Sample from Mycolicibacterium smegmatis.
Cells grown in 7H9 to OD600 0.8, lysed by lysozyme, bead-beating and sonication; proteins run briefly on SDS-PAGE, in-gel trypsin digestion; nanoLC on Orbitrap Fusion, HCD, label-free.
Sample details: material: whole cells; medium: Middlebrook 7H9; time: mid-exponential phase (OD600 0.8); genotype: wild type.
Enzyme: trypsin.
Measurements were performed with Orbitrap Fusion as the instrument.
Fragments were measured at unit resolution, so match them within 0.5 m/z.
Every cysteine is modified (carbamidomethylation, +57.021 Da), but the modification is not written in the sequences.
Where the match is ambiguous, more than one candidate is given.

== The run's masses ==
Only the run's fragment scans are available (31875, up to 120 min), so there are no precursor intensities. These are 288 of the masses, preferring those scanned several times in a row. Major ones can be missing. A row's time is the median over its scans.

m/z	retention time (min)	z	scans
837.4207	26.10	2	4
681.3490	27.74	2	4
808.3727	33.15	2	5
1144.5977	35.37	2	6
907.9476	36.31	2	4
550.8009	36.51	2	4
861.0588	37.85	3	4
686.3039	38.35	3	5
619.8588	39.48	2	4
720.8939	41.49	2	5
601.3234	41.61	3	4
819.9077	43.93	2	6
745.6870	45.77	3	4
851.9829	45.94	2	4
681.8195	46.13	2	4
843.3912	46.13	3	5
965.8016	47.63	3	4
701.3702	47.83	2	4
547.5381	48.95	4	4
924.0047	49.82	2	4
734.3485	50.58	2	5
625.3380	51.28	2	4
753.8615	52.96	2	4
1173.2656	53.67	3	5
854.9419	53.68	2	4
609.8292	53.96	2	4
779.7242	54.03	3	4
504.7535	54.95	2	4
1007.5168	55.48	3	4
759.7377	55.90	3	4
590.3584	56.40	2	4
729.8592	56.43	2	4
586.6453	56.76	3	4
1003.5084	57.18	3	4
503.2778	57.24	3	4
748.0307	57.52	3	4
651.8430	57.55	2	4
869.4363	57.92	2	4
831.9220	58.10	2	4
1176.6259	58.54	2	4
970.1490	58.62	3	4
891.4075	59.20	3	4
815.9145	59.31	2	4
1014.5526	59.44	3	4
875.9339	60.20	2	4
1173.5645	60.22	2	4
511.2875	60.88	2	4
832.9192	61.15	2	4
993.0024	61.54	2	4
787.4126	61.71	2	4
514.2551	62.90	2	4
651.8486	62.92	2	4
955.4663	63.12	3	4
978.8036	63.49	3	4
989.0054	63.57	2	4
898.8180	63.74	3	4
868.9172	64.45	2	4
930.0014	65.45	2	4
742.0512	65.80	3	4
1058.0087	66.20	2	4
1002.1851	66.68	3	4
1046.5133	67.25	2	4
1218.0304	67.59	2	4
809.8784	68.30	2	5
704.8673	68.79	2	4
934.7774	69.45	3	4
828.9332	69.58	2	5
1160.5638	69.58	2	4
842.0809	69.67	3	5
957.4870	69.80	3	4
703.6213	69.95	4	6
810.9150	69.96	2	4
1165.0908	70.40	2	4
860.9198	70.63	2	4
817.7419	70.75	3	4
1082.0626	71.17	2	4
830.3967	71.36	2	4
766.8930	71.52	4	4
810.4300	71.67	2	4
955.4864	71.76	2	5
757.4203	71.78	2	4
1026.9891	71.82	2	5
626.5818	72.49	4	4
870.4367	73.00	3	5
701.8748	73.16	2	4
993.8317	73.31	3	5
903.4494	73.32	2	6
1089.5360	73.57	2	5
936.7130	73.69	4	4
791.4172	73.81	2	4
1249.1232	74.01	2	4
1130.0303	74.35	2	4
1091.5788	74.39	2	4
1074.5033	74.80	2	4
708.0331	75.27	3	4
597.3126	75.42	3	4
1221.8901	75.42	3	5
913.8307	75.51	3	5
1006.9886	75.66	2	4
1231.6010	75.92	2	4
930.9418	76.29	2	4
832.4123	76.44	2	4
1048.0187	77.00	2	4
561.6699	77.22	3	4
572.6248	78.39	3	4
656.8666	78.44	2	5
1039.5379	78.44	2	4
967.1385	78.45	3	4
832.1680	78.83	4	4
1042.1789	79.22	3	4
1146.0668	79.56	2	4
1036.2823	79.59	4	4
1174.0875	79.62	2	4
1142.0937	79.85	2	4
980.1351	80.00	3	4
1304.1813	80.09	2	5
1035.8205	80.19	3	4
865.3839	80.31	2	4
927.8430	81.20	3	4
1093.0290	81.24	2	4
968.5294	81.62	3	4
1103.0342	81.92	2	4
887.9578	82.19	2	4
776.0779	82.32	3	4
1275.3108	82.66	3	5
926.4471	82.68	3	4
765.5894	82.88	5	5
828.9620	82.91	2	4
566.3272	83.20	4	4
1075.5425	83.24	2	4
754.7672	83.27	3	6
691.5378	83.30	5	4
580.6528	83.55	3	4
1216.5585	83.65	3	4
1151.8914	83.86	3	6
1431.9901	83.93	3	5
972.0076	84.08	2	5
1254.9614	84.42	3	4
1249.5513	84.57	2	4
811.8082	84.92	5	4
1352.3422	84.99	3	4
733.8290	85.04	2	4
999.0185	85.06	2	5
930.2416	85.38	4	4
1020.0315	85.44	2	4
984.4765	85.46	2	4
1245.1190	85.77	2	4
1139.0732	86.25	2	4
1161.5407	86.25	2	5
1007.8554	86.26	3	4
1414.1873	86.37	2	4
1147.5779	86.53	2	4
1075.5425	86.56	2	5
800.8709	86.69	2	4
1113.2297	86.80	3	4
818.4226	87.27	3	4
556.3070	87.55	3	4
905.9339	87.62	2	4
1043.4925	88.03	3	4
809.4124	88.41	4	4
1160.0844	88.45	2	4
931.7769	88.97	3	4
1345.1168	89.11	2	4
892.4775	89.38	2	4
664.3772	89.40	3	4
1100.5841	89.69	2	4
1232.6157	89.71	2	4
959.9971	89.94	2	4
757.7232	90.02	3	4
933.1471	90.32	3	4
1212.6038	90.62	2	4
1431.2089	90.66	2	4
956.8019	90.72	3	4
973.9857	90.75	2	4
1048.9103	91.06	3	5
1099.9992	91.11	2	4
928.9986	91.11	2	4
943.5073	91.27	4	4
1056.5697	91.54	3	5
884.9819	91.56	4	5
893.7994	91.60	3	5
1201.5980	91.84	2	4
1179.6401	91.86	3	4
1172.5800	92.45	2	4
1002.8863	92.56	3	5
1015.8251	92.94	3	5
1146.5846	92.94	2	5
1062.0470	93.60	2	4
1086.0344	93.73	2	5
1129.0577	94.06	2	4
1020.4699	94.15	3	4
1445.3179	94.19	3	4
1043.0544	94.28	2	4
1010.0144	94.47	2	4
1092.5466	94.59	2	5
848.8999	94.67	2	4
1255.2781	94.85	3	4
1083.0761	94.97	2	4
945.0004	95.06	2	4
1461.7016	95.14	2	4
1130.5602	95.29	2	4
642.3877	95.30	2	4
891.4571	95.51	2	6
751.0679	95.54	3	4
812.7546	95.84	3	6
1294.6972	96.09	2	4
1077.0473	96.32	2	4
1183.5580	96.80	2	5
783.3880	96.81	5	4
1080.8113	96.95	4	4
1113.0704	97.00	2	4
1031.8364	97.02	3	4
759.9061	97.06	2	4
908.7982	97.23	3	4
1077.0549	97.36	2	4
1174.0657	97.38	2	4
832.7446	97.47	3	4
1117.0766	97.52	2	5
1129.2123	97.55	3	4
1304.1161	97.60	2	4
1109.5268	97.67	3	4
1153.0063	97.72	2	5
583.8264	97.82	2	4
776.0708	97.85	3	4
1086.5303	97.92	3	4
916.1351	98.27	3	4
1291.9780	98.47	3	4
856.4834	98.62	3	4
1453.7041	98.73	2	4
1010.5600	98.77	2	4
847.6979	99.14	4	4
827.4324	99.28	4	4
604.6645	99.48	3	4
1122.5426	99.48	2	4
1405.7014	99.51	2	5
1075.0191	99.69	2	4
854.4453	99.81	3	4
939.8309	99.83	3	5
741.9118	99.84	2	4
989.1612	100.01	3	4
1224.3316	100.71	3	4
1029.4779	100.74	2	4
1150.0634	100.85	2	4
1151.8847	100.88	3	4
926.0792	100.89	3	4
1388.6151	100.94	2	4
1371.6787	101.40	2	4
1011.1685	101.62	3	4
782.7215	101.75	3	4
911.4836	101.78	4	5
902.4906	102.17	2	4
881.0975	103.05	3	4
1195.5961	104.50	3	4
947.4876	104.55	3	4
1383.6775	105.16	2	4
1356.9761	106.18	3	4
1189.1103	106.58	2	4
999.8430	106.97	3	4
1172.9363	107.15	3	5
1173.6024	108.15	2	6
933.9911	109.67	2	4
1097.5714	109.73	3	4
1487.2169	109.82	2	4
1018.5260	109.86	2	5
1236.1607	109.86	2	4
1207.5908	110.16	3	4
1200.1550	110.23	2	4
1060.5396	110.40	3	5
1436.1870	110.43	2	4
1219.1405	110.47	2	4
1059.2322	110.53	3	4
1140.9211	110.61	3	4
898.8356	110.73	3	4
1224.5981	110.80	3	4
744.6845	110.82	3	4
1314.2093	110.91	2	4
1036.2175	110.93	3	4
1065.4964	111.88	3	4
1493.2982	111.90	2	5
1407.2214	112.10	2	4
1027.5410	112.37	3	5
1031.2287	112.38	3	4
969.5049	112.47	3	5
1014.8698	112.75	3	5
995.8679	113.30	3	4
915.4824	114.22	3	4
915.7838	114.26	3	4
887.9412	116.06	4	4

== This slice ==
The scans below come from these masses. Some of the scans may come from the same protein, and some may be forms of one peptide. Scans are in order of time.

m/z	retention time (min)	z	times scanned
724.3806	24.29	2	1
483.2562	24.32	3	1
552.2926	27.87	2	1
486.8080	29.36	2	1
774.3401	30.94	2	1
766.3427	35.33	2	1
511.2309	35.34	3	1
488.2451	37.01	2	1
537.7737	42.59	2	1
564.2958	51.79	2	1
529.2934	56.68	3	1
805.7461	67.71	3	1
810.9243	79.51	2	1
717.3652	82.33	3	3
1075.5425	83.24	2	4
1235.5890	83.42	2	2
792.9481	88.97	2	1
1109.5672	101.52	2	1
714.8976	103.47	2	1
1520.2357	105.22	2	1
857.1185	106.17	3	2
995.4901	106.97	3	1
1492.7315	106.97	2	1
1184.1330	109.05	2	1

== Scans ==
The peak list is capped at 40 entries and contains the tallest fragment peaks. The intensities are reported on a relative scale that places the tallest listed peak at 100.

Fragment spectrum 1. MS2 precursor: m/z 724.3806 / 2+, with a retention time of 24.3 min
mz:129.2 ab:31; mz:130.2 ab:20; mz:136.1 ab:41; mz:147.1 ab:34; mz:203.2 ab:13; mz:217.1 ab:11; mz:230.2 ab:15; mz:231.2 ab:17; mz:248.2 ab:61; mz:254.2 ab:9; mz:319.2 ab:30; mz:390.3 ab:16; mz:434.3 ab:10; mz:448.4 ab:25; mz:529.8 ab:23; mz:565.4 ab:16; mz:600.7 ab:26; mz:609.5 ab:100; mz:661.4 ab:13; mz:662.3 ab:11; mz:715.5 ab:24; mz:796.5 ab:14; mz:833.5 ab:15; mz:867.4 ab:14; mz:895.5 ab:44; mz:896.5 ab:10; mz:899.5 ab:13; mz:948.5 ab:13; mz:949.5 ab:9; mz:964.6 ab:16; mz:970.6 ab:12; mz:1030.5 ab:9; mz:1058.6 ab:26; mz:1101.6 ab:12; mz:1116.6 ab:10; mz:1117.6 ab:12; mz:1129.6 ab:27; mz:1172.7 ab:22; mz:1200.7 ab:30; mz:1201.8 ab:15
Peptide: TEPRPTNVYAATK
ID confidence: 0.99
Competing matches: n/a
Source protein: NAD dependent epimerase/dehydratase family protein (MSMEG_0386, A0QPG1)
Peak annotations: y_1-H2O 129.2; imm(Y) 136.1; y_1 147.1; a_2 203.2; y_2-H2O 230.2; b_2 231.2; y_2 248.2; y_3 319.2; y_4 390.3; y_8++ 434.3; b_8++ 448.4; b_9++ 529.8; b_10++ 565.4; y_11++ 609.5; p-H2O++ 715.5; b_7 796.5; y_8 867.4; b_8 895.5; b_8 M+1 896.5; y_9 964.6; b_9 1058.6; a_10 1101.6; b_10 1129.6; a_11 1172.7; b_11 1200.7; b_11 M+1 1201.8

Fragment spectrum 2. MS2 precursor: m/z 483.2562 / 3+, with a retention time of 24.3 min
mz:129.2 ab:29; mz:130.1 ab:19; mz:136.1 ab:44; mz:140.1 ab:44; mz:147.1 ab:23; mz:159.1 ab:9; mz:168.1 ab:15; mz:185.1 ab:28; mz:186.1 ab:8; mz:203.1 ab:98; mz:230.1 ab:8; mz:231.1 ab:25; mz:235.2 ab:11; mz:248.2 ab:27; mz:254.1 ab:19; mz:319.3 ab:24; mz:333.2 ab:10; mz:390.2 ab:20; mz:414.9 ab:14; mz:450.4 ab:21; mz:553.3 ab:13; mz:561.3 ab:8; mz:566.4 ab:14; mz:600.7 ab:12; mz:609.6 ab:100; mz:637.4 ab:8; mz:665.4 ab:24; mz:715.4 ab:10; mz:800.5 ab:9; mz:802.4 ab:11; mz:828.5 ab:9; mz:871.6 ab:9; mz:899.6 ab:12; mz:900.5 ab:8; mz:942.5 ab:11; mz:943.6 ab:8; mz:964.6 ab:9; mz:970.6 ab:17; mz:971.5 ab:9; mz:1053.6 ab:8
The same neutral mass as scan 1, at another charge and at about the same time. The peaks in common include that scan's b_2, y_1, y_2, y_3, y_4, y_9 and y_11++.
Peptide: TEPRPTNVYAATK
ID confidence: 0.99
Competing matches: n/a
Source protein: NAD dependent epimerase/dehydratase family protein (MSMEG_0386, A0QPG1)
Peak annotations: y_1-H2O 129.2; imm(Y) 136.1; y_1 147.1; a_2 203.1; y_2-H2O 230.1; b_2 231.1; y_2 248.2; y_3 319.3; y_4 390.2; y_5 553.3; y_11++ 609.6; y_9 964.6

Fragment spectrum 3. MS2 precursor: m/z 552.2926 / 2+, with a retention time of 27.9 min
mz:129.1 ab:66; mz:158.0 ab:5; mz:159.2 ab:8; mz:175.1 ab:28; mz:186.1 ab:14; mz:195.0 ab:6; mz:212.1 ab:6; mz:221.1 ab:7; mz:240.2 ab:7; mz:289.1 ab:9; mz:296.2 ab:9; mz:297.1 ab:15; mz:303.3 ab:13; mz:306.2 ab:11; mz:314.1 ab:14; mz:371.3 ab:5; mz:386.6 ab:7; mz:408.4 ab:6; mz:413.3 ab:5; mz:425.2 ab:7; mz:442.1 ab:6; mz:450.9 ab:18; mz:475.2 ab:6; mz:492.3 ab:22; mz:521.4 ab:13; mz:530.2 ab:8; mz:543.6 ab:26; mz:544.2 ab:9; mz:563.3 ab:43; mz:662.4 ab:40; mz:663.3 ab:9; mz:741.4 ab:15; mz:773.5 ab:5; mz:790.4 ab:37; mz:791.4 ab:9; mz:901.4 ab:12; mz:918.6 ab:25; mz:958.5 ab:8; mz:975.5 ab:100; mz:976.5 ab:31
Peptide: KGQQVAWMR
ID confidence: 0.99
Competing matches: n/a
Source protein: Large ribosomal subunit assembly factor BipA (typA, I7G6X1)
Peak annotations: imm(W) 159.2; y_1 175.1; b_2 186.1; y_2-NH3 289.1; b_3-H2O 296.2; b_3-NH3 297.1; y_2 306.2; b_3 314.1; b_4-NH3 425.2; b_4 442.1; y_3-NH3 475.2; y_3 492.3; p-H2O++ 543.6; y_4 563.3; y_5 662.4; y_5 M+1 663.3; y_6-NH3 773.5; y_6 790.4; y_6 M+1 791.4; y_7-NH3 901.4; y_7 918.6; y_8-NH3 958.5; y_8 975.5; y_8 M+1 976.5

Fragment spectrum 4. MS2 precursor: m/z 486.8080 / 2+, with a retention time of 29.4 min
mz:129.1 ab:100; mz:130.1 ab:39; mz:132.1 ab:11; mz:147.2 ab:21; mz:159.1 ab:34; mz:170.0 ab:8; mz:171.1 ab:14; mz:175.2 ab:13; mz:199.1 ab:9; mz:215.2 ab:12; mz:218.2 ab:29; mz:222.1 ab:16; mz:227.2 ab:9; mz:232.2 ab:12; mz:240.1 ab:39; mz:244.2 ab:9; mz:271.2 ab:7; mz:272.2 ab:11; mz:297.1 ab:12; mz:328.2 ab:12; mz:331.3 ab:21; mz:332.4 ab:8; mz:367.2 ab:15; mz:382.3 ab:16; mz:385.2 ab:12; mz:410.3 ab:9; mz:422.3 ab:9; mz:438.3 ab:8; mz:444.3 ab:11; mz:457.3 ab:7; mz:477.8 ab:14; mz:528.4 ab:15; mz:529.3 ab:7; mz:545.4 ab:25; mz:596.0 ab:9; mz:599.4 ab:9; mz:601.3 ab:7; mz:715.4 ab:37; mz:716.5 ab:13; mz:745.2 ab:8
Peptide: EKGITILAK
ID confidence: 0.99
Competing matches: n/a
Source protein: Large ribosomal subunit assembly factor BipA (typA, I7G6X1)
Peak annotations: y_1-H2O 129.1; y_1 147.2; y_2 218.2; b_2-H2O 240.1; b_3-H2O 297.1; y_3 331.3; b_4-H2O 410.3; y_8++ 422.3; y_4 444.3; p-H2O++ 477.8; y_5-NH3 528.4; b_5 529.3; y_5 545.4; y_7 715.4; y_7 M+1 716.5

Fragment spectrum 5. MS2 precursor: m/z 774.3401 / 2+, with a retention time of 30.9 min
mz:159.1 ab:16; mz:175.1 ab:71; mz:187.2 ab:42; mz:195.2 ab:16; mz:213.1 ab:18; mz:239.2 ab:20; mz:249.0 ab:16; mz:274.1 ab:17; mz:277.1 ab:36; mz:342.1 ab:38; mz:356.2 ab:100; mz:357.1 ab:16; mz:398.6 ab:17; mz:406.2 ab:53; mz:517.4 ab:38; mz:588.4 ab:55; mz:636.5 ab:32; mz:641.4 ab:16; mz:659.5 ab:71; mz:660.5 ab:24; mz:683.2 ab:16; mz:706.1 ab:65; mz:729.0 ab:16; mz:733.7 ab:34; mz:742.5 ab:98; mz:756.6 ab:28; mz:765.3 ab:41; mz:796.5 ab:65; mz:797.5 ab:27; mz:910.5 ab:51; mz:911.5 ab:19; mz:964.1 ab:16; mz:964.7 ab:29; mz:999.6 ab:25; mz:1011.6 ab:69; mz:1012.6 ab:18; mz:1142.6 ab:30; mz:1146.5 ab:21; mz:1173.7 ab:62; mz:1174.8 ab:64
Peptide: M[+15.9949]EEMTNHAAGWVR
ID confidence: 0.99
Competing matches: n/a
Source protein: Large ribosomal subunit assembly factor BipA (typA, I7G6X1)
Peak annotations: imm(W) 159.1; y_1 175.1; a_2 249.0; y_2 274.1; b_2 277.1; y_7++ 398.6; b_3 406.2; y_4 517.4; y_5 588.4; y_11++ 636.5; y_6 659.5; y_6 M+1 660.5; p-H2O++ 765.3; y_7 796.5; y_7 M+1 797.5; y_8 910.5; y_8 M+1 911.5; y_9 1011.6; y_9 M+1 1012.6; y_10 1142.6

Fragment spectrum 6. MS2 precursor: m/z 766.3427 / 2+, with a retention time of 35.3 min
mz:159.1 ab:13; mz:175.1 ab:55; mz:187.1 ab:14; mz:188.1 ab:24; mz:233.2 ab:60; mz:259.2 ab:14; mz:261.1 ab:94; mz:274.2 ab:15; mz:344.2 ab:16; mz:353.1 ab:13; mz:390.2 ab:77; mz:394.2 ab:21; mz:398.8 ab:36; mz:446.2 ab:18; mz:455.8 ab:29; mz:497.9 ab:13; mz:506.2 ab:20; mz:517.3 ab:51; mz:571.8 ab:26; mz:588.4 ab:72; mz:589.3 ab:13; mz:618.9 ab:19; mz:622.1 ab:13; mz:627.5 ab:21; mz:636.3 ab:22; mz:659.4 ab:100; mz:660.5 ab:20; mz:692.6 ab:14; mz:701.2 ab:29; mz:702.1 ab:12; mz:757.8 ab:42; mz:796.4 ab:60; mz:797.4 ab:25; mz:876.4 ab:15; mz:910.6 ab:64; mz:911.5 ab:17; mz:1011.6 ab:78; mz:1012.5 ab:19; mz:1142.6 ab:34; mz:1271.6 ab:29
Against scan 5, this peptide measures about 15.99 Da lighter. Shared peaks include scan 5's y_5, y_6, y_7, y_7++, y_8, y_9, y_10 and y_11++. Shifted by that mass: scan 5's b_2 to 261.1, b_3 to 390.2.
Peptide: MEEMTNHAAGWVR
ID confidence: 0.99
Competing matches: n/a
Source protein: Large ribosomal subunit assembly factor BipA (typA, I7G6X1)
Peak annotations: imm(W) 159.1; y_1 175.1; a_2 233.2; b_2 261.1; y_2 274.2; b_3 390.2; y_7++ 398.8; y_8++ 455.8; y_9++ 506.2; y_4 517.3; y_10++ 571.8; y_5 588.4; y_5 M+1 589.3; b_5 622.1; y_11-H2O++ 627.5; y_11++ 636.3; y_6 659.4; y_6 M+1 660.5; y_12++ 701.2; y_7 796.4; y_7 M+1 797.4; y_8 910.6; y_8 M+1 911.5; y_9 1011.6; y_9 M+1 1012.5; y_10 1142.6; y_11 1271.6

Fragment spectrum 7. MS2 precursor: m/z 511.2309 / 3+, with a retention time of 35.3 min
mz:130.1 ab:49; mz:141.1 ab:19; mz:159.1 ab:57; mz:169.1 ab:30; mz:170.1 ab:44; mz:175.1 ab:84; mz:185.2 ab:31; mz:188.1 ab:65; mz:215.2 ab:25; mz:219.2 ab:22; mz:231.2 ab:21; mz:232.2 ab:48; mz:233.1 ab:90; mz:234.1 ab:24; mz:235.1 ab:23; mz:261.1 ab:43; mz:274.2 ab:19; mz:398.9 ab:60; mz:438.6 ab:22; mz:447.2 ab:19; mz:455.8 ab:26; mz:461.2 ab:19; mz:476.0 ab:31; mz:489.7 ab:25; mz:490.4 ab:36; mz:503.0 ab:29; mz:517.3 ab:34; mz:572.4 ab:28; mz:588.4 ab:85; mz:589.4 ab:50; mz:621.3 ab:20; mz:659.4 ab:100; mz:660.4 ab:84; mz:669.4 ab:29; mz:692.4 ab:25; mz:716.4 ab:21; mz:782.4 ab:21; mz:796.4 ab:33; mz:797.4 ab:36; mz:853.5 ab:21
The same neutral mass as scan 6, at another charge and at about the same time. Recurring here: scan 6's y_1, y_2, y_4, y_5, y_6, y_7, y_7++ and y_8++.
Peptide: MEEMTNHAAGWVR
ID confidence: 0.99
Competing matches: n/a
Source protein: Large ribosomal subunit assembly factor BipA (typA, I7G6X1)
Peak annotations: imm(W) 159.1; y_1 175.1; a_2 233.1; b_2 261.1; y_2 274.2; y_7++ 398.9; y_8++ 455.8; y_4 517.3; y_5 588.4; y_6 659.4; y_7 796.4

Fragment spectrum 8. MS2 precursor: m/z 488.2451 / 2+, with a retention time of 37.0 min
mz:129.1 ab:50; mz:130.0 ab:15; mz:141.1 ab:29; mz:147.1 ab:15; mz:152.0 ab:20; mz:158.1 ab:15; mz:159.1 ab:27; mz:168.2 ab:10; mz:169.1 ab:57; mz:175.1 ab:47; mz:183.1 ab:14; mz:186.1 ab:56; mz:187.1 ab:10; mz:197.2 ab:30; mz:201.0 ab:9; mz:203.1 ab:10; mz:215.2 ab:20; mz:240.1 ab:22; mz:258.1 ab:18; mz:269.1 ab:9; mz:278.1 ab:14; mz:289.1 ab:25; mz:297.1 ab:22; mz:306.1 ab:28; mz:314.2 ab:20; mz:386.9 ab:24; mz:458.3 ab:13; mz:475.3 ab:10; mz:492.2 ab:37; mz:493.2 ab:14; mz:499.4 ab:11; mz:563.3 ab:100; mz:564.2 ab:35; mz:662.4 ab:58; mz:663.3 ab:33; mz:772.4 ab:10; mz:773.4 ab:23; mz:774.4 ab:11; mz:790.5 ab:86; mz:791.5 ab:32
Relative to scan 3, this peptide measures about 128.10 Da lighter. Shared peaks include that scan's y_1, y_2, y_3, y_4, y_5 and y_6. Moved by the same mass: that scan's b_3 to 186.1 (b_2 here), b_4 to 314.2 (b_3 here).
Peptide: GQQVAWMR
ID confidence: 0.99
Competing matches: n/a
Source protein: Large ribosomal subunit assembly factor BipA (typA, I7G6X1)
Peak annotations: a_2 or y_1-NH3 158.1; imm(W) 159.1; b_2-H2O 168.2; b_2-NH3 169.1; y_1 175.1; b_2 186.1; y_2-NH3 289.1; b_3-NH3 297.1; y_2 306.1; b_3 314.2; y_3 492.2; y_3 M+1 493.2; y_4 563.3; y_4 M+1 564.2; y_5 662.4; y_6 790.5; y_6 M+1 791.5

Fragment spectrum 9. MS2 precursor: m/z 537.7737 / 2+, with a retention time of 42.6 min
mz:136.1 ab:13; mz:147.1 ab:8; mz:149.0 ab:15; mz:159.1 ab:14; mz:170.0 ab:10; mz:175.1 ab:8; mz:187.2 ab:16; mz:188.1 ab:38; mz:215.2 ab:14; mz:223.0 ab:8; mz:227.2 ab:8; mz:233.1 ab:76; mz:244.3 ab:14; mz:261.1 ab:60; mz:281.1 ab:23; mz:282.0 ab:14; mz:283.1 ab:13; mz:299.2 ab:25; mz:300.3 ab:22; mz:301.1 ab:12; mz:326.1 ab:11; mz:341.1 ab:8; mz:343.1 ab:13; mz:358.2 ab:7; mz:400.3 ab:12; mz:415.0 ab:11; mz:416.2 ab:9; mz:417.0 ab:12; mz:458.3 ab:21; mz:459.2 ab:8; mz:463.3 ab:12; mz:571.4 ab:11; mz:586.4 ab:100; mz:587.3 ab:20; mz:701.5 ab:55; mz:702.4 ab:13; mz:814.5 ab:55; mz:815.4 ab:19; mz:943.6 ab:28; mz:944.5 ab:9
Peptide: MELDWRPK
ID confidence: 0.99
Competing matches: n/a
Source protein: NAD dependent epimerase/dehydratase family protein (MSMEG_0386, A0QPG1)
Peak annotations: y_1 147.1; imm(W) 159.1; y_2-NH3 227.2; a_2 233.1; y_2 244.3; b_2 261.1; y_3 400.3; b_6++ 416.2; y_4 586.4; y_4 M+1 587.3; y_5 701.5; y_5 M+1 702.4; y_6 814.5; y_6 M+1 815.4; y_7 943.6; y_7 M+1 944.5

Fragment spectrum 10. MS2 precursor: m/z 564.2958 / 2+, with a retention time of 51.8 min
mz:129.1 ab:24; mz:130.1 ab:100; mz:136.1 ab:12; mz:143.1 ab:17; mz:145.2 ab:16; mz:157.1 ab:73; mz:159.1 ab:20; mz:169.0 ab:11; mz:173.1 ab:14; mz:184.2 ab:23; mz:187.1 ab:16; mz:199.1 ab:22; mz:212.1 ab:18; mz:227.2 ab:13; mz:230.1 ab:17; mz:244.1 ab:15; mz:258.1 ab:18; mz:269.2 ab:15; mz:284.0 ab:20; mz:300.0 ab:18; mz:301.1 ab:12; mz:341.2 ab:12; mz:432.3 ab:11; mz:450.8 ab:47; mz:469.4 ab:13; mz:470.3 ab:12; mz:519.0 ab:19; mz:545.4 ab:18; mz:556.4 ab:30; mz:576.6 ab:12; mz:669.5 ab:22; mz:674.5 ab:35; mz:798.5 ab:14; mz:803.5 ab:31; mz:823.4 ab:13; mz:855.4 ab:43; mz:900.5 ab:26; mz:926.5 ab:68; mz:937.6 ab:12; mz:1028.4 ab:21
Peptide: VGAPEEIAWR
ID confidence: 0.99
Competing matches: n/a
Source protein: Glucose-1-phosphate thymidylyltransferase (rmlA, A0QPF9)
Peak annotations: a_2 129.1; b_2 157.1; imm(W) 159.1; y_3 432.3; y_7++ 450.8; y_4 545.4; y_5 674.5; y_6 803.5; y_7 900.5

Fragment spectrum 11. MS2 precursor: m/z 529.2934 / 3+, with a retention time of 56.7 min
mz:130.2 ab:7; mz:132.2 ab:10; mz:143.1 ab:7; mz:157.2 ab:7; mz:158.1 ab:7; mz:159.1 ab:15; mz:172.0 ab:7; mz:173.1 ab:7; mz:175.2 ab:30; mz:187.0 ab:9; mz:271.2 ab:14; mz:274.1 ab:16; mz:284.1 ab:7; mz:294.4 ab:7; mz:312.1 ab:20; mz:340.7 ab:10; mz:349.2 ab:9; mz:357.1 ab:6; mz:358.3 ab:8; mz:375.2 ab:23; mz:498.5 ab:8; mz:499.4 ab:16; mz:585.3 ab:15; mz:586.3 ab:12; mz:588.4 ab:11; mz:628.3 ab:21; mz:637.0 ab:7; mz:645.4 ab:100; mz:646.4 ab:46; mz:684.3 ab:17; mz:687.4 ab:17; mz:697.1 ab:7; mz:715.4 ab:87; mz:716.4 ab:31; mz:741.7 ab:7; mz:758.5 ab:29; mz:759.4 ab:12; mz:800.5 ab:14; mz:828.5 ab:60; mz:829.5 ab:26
Peptide: NRLDSELIGNVSIR
ID confidence: 0.99
Competing matches: n/a
Source protein: Large ribosomal subunit assembly factor BipA (typA, I7G6X1)
Peak annotations: y_1-H2O 157.2; y_1 175.2; b_2 271.2; y_3 375.2; b_4 499.4; y_5 588.4; y_6-NH3 628.3; y_6 645.4; y_6 M+1 646.4; b_6 715.4; b_6 M+1 716.4; y_7 758.5; y_7 M+1 759.4; b_7 828.5; b_7 M+1 829.5

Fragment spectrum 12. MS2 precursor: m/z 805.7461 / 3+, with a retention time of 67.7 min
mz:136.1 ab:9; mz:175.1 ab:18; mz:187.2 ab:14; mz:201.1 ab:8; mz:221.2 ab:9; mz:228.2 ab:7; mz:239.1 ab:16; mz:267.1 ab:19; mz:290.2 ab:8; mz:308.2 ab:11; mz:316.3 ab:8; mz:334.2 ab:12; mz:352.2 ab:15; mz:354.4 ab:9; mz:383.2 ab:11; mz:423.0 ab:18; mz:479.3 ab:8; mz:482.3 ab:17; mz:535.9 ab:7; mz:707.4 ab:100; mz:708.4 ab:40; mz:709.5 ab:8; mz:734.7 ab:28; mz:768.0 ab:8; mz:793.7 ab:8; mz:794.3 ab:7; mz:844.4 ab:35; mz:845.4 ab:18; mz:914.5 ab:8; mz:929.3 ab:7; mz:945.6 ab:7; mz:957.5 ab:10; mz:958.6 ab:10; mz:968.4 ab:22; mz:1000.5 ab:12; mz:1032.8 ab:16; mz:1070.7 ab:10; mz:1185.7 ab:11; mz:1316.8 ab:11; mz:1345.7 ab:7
Peptide: LTHEGYEVAVMDLLHPQVHAR
ID confidence: 0.99
Competing matches: n/a
Source protein: NAD dependent epimerase/dehydratase family protein (MSMEG_0386, A0QPG1)
Peak annotations: imm(Y) 136.1; y_1 175.1; a_2 187.2; y_2-H2O 228.2; b_3-H2O 334.2; b_3 352.2; y_6++ 354.4; y_3 383.2; y_7++ 423.0; y_8++ 479.3; y_4 482.3; y_9++ 535.9; y_6 707.4; y_19+++ 734.7; y_14++ 793.7; y_7 844.4; y_7 M+1 845.4; y_8 957.5; y_17++ 968.4; b_9 1000.5; y_18++ 1032.8; y_9 1070.7; y_10 1185.7; y_11 1316.8; b_12 1345.7

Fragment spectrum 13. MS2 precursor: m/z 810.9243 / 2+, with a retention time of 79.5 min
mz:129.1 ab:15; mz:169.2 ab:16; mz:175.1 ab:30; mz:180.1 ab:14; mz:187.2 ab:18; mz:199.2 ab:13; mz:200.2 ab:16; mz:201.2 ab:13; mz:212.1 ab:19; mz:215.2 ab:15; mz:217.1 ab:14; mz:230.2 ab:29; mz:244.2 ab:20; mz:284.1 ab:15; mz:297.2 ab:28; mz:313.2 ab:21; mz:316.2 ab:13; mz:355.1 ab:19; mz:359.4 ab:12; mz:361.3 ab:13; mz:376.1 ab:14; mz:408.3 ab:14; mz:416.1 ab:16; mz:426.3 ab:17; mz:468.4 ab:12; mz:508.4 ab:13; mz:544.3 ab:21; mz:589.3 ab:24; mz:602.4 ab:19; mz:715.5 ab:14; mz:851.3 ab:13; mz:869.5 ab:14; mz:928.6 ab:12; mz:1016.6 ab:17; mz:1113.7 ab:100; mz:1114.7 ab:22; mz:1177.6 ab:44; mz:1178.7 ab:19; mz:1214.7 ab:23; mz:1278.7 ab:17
Peptide: AGTITPFAM[+15.9949]IQLADR
ID confidence: 0.99
Competing matches: n/a
Source protein: Large ribosomal subunit assembly factor BipA (typA, I7G6X1)
Peak annotations: b_2 129.1; y_1 175.1; b_3-H2O 212.1; b_3 230.2; y_3 361.3; b_5-H2O 426.3; y_10++ 589.3; y_5 602.4; y_6 715.5; y_10 1177.6; y_10 M+1 1178.7; y_11 1278.7

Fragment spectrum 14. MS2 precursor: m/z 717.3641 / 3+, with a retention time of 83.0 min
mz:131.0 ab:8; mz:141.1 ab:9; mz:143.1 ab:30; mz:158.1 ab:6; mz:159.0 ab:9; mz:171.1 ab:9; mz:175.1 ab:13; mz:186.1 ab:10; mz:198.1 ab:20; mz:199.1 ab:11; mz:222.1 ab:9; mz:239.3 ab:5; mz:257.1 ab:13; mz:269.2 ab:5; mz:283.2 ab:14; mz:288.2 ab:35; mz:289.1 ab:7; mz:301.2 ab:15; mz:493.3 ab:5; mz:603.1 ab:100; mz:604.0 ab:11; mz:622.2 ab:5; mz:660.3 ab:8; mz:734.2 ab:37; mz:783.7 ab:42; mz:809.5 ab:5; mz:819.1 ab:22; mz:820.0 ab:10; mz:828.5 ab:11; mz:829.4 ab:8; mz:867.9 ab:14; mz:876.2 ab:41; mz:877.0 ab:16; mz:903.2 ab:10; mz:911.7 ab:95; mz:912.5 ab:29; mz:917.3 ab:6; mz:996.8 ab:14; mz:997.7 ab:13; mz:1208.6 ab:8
Peptide: GTGIANAVFDGYRPWAGEIR
ID confidence: 0.99
Competing matches: n/a
Source protein: Large ribosomal subunit assembly factor BipA (typA, I7G6X1)
Peak annotations: a_2 131.0; b_2-H2O 141.1; y_1-NH3 158.1; y_1 175.1; b_3-H2O 198.1; y_2 288.2; a_4 301.2; y_10++ 603.1; y_11++ 660.3; y_12++ 734.2; y_13++ 783.7; y_14++ 819.1; y_7 828.5; y_7 M+1 829.4; b_17++ 867.9; y_15++ 876.2; y_16++ 911.7; y_18++ 996.8

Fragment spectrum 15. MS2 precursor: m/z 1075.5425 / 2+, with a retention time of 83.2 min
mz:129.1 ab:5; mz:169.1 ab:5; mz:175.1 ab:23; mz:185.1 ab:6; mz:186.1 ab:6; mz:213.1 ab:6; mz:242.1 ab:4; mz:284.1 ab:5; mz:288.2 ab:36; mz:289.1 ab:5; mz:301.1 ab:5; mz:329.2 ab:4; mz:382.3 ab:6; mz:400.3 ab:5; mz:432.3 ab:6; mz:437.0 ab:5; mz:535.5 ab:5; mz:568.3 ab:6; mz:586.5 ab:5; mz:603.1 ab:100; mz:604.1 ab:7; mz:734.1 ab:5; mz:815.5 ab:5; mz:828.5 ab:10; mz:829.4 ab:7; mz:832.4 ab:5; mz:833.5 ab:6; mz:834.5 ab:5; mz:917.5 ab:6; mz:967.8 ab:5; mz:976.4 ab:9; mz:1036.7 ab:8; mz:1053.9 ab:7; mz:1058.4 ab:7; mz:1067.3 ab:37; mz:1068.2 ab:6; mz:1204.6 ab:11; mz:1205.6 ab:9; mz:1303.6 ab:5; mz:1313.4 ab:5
The same neutral mass as scan 14, at another charge and at about the same time. Recurring here: scan 14's y_1, y_2, y_7, y_10++ and y_12++.
Peptide: GTGIANAVFDGYRPWAGEIR
ID confidence: 0.90
Competing matches: n/a
Source protein: Large ribosomal subunit assembly factor BipA (typA, I7G6X1)
Peak annotations: y_1 175.1; y_2 288.2; a_4 301.1; b_4 329.2; b_5-H2O 382.3; b_7-NH3 568.3; y_10++ 603.1; y_12++ 734.1; y_7 828.5; y_7 M+1 829.4; y_10 1204.6; y_10 M+1 1205.6

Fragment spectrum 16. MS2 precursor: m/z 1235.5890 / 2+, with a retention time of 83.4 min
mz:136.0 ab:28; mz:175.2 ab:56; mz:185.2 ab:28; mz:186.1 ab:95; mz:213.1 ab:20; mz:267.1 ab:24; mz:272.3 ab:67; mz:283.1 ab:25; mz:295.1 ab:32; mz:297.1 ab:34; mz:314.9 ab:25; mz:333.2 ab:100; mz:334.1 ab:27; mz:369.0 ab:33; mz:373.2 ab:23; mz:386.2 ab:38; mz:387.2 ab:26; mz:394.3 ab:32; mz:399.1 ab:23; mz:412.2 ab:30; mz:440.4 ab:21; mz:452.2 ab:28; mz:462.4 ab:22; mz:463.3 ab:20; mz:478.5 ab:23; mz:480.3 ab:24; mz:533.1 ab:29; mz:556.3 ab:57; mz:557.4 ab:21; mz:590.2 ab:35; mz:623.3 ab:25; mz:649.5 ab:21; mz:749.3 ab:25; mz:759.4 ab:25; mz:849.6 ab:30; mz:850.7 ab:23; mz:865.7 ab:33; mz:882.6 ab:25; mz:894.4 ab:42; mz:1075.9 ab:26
Peptide: GQFFVEPGQETYEGM[+15.9949]VVGINPR
ID confidence: 0.90
Competing matches: n/a
Source protein: Large ribosomal subunit assembly factor BipA (typA, I7G6X1)
Peak annotations: imm(Y) 136.0; y_1 175.2; b_2 186.1; y_2 272.3; b_3 333.2; y_3 386.2; a_4 452.2; b_4-H2O 462.4; b_4 480.3; y_5 556.3; y_5 M+1 557.4

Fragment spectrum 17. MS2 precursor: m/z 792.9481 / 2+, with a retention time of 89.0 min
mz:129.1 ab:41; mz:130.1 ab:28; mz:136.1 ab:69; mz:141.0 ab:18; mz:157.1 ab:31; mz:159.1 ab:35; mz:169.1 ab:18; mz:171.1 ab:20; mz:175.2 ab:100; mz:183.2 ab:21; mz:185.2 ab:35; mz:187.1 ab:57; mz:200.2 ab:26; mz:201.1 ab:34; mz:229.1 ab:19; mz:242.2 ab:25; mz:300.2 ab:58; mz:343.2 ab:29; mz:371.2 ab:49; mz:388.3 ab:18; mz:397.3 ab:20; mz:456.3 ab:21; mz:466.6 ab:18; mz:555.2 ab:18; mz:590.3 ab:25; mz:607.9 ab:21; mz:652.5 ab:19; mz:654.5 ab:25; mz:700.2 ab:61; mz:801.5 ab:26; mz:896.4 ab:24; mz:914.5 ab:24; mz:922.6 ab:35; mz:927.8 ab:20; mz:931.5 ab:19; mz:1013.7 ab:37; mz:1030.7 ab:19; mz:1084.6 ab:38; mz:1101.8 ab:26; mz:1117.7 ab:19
Peptide: GELALAVLVEQMRR
ID confidence: 0.99
Competing matches: n/a
Source protein: Large ribosomal subunit assembly factor BipA (typA, I7G6X1)
Peak annotations: a_2 159.1; b_2-H2O 169.1; y_1 175.2; b_2 187.1; b_3 300.2; a_4 343.2; b_4 371.2; a_5 456.3; y_7++ 466.6; y_4 590.3; y_10++ 607.9; b_7 654.5; y_12++ 700.2; y_6-NH3 801.5; y_7-NH3 914.5; y_7 931.5; y_8 1030.7; y_9-NH3 1084.6; y_9 1101.8

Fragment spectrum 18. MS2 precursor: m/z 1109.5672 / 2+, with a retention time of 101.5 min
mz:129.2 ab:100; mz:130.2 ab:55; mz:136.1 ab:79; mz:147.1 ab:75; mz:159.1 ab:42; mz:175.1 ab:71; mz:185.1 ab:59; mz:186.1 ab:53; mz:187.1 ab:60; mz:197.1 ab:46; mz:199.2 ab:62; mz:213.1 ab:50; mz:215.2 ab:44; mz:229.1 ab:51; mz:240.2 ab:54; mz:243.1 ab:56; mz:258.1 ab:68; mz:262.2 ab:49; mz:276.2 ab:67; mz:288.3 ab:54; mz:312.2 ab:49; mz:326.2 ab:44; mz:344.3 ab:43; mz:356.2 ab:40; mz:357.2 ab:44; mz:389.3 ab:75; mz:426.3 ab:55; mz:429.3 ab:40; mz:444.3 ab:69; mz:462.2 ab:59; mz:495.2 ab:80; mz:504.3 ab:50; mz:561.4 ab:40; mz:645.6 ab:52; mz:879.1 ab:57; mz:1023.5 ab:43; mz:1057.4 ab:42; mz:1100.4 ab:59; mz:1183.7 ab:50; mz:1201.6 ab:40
Peptide: SSTADVMETLARPLELDLEK
ID confidence: 0.90
Competing matches: n/a
Source protein: Large ribosomal subunit assembly factor BipA (typA, I7G6X1)
Peak annotations: y_1-H2O 129.2; y_1 or a_2 147.1; b_2 175.1; y_2 276.2; y_3 389.3; b_5-H2O 444.3; b_5 462.2; y_4 504.3; y_15++ 879.1; p-H2O++ 1100.4; y_10 1183.7

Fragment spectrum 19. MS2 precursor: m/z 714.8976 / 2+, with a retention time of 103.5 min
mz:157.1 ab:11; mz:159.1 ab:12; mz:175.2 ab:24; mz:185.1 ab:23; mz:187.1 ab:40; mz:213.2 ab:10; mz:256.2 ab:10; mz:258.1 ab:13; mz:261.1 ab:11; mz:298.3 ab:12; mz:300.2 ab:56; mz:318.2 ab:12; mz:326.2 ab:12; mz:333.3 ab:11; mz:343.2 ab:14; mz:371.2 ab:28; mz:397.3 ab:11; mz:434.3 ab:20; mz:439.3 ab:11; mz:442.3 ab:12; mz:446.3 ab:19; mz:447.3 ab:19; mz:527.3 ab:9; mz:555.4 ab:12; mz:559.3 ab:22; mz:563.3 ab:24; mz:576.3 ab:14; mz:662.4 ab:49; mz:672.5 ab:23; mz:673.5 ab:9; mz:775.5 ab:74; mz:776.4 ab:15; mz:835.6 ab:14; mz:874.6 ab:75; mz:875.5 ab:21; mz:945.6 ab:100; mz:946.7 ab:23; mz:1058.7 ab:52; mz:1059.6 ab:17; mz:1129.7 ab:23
Against scan 17, the neutral mass is about 156.10 Da lighter. The peaks in common include that scan's b_2, b_3, b_4 and y_1. Shifted by that mass: that scan's y_4 to 434.3 (y_3 here), y_7 to 775.5 (y_6 here), y_8 to 874.6 (y_7 here), y_9 to 945.6 (y_8 here).
Peptide: GELALAVLVEQMR
ID confidence: 0.99
Competing matches: n/a
Source protein: Large ribosomal subunit assembly factor BipA (typA, I7G6X1)
Peak annotations: y_1-H2O 157.1; a_2 159.1; y_1 175.2; b_2 187.1; b_3 300.2; a_4 343.2; b_4 371.2; y_3 434.3; b_6 555.4; y_4 563.3; y_5 662.4; y_6 775.5; y_6 M+1 776.4; y_7 874.6; y_7 M+1 875.5; y_8 945.6; y_8 M+1 946.7; y_9 1058.7; y_9 M+1 1059.6; y_10 1129.7

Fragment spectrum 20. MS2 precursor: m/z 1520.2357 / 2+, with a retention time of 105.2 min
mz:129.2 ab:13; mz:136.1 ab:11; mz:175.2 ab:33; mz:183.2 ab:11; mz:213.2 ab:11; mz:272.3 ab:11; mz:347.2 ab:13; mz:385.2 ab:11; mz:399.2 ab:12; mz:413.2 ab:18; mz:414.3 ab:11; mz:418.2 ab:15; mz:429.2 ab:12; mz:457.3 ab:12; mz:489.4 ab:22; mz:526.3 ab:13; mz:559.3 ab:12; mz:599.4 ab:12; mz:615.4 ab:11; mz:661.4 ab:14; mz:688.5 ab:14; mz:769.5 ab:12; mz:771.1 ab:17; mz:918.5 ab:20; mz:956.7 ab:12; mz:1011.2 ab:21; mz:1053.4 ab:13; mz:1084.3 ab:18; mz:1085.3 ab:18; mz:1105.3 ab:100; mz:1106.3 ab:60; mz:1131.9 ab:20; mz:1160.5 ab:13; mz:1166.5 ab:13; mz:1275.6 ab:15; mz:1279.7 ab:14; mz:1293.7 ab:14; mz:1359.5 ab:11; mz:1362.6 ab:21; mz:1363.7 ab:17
Peptide: IAEVVSDSHDLLLDVASDLDEDAQAAAEK
ID confidence: 0.90
Competing matches: n/a
Source protein: Large ribosomal subunit assembly factor BipA (typA, I7G6X1)
Peak annotations: y_1-H2O 129.2; y_3 347.2; b_4 413.2; y_4 418.2; y_5 489.4; b_6 599.4; y_7 688.5; b_10 1053.4; y_11 1160.5; b_11 1166.5; y_12 1275.6; b_12 1279.7; y_13 1362.6; y_13 M+1 1363.7

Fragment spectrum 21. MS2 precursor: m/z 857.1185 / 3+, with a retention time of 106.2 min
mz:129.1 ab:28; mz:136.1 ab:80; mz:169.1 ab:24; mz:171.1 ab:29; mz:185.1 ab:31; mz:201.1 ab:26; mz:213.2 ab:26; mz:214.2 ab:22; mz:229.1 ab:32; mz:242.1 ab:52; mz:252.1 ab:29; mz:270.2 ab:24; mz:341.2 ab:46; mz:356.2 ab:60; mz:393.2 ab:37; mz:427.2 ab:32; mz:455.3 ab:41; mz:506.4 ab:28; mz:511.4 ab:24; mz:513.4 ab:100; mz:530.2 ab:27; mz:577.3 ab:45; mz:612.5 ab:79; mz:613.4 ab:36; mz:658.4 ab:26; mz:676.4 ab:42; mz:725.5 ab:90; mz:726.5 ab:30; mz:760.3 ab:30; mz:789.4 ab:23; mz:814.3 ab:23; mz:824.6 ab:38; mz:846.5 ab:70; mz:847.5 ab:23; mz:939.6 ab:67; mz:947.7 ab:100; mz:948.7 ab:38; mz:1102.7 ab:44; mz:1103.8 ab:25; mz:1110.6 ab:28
Peptide: LQNVYGPGQSLTNSYTGIVALFAR
ID confidence: 0.90
Competing matches: n/a
Source protein: NAD dependent epimerase/dehydratase family protein (MSMEG_0386, A0QPG1)
Peak annotations: imm(Y) 136.1; y_2-NH3 229.1; b_2 242.1; b_3 356.2; y_3 393.2; b_4 455.3; y_4 506.4; y_5 577.3; y_6-H2O or b_6-NH3 658.4; y_6 676.4; y_7 789.4; y_8 846.5; y_8 M+1 847.5; b_18++ or y_9 947.7; y_10 1110.6

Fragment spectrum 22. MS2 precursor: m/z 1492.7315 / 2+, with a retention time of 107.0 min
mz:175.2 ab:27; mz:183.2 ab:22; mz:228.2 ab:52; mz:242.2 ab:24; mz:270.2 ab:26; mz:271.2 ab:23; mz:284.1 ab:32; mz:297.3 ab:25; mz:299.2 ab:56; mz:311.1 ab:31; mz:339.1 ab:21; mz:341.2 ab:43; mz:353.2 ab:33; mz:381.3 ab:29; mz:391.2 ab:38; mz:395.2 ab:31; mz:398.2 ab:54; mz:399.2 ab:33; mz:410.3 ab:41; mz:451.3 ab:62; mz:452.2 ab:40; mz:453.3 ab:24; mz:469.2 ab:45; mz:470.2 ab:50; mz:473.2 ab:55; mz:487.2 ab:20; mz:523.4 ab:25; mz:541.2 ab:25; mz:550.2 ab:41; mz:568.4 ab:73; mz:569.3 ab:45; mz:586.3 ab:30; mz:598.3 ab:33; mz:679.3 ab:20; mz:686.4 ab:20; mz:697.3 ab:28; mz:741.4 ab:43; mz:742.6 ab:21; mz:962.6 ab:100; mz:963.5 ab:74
Peptide: AGVASTVQPADGEVPEGDNLDPLFDVLMK
ID confidence: 0.60
Competing matches: n/a
Source protein: Large ribosomal subunit assembly factor BipA (typA, I7G6X1), if the peptide is right
Peak annotations: b_3 228.2; b_4 299.2; y_3 391.2; b_6-H2O 469.2; b_6 487.2; b_7-H2O 568.4; b_7 586.3; a_8 686.4; b_8-NH3 697.3; y_8 962.6; y_8 M+1 963.5

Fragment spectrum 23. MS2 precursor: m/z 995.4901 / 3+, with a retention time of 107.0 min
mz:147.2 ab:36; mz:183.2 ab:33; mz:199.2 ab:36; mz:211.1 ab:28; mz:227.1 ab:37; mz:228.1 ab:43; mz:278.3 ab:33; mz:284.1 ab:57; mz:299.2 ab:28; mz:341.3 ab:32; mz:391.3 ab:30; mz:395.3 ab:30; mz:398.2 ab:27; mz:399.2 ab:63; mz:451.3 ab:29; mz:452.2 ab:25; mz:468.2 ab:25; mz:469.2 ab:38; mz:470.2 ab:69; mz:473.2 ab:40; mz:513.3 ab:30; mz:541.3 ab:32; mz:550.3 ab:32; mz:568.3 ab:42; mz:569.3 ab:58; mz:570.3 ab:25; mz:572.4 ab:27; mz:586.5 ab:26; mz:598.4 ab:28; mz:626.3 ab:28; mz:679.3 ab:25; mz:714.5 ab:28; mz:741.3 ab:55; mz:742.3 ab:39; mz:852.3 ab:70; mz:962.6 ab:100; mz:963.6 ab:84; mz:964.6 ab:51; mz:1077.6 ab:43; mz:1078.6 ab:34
Peptide: AGVASTVQPADGEVPEGDNLDPLFDVLMK
ID confidence: 0.90
Competing matches: n/a
Source protein: Large ribosomal subunit assembly factor BipA (typA, I7G6X1)
Peak annotations: y_1 147.2; b_3-NH3 211.1; b_3 228.1; y_2 278.3; b_4 299.2; y_3 391.3; b_6-H2O 469.2; b_7-H2O 568.3; b_7 586.5; b_8 714.5; y_15++ 852.3; y_8 962.6; y_9 1077.6; y_9 M+1 1078.6

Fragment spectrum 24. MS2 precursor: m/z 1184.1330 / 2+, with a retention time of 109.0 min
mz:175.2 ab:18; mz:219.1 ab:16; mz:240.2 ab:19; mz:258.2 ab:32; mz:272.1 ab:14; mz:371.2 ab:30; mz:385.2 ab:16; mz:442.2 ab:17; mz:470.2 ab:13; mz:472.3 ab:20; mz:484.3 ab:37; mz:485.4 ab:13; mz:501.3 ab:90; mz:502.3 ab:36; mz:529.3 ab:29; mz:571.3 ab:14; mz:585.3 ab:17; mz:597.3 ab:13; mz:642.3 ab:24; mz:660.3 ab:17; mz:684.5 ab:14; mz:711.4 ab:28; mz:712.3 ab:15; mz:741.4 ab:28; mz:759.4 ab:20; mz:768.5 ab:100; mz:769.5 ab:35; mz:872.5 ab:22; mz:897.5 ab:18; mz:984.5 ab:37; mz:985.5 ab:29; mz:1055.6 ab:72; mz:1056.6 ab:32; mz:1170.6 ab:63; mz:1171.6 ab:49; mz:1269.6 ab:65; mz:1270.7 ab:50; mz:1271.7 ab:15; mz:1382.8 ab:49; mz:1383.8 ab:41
Peptide: GLSMVDGVLLLVDASEGPLPQTR
ID confidence: 0.99
Competing matches: n/a
Source protein: Large ribosomal subunit assembly factor BipA (typA, I7G6X1)
Peak annotations: y_1 175.2; b_3-H2O 240.2; b_3 258.2; b_4-H2O 371.2; b_5-H2O 470.2; y_4-NH3 484.3; y_4-NH3 M+1 485.4; y_4 501.3; y_4 M+1 502.3; b_6-H2O 585.3; y_5-NH3 597.3; b_7-H2O 642.3; b_7 660.3; y_6 711.4; y_6 M+1 712.3; b_8-H2O 741.4; b_8 759.4; y_7 768.5; y_7 M+1 769.5; b_9 872.5; y_8 897.5; y_9 984.5; b_10 985.5; y_10 1055.6; y_10 M+1 1056.6; y_11 1170.6; y_11 M+1 1171.6; y_12 1269.6; y_12 M+1 1270.7; y_13 1382.8

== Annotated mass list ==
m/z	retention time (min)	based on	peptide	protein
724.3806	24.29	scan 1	TEPRPTNVYAATK	NAD dependent epimerase/dehydratase family protein (A0QPG1)
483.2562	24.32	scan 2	TEPRPTNVYAATK	NAD dependent epimerase/dehydratase family protein (A0QPG1)
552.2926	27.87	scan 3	KGQQVAWMR	typA
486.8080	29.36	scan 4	EKGITILAK	typA
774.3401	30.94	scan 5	M[+15.9949]EEMTNHAAGWVR	typA
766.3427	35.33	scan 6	MEEMTNHAAGWVR	typA
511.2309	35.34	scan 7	MEEMTNHAAGWVR	typA
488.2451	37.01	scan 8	GQQVAWMR	typA
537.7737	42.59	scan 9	MELDWRPK	NAD dependent epimerase/dehydratase family protein (A0QPG1)
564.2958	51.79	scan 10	VGAPEEIAWR	rmlA
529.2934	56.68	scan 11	NRLDSELIGNVSIR	typA
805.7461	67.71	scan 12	LTHEGYEVAVMDLLHPQVHAR	NAD dependent epimerase/dehydratase family protein (A0QPG1)
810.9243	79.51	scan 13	AGTITPFAM[+15.9949]IQLADR	typA
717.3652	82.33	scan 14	GTGIANAVFDGYRPWAGEIR	typA
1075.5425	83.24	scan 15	GTGIANAVFDGYRPWAGEIR	typA
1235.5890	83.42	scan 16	GQFFVEPGQETYEGM[+15.9949]VVGINPR	typA
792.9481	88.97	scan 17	GELALAVLVEQMRR	typA
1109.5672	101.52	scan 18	SSTADVMETLARPLELDLEK	typA
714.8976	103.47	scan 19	GELALAVLVEQMR	typA
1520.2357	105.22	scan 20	IAEVVSDSHDLLLDVASDLDEDAQAAAEK	typA
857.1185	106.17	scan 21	LQNVYGPGQSLTNSYTGIVALFAR	NAD dependent epimerase/dehydratase family protein (A0QPG1)
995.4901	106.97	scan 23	AGVASTVQPADGEVPEGDNLDPLFDVLMK	typA
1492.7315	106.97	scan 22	AGVASTVQPADGEVPEGDNLDPLFDVLMK (uncertain)	typA, if the peptide is right
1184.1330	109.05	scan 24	GLSMVDGVLLLVDASEGPLPQTR	typA

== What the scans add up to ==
- Scans 1, 2, 9, 12 and 21: 4 peptides of NAD dependent epimerase/dehydratase family protein (MSMEG_0386, A0QPG1). These scans cover residues 42-62, 198-210, 233-256 and 349-356 of its 377 residues.
- Scans 3, 4, 5, 6, 7, 8, 11, 13, 14, 15, 16, 17, 18, 19, 20, 23 and 24: 14 peptides of Large ribosomal subunit assembly factor BipA (typA, I7G6X1). These scans cover residues 54-62, 96-118, 145-173, 186-214, 255-263, 359-372, 388-401, 452-464, 487-506, 518-554 and 573-592 of its 633 residues. Scan 22 may belong here too.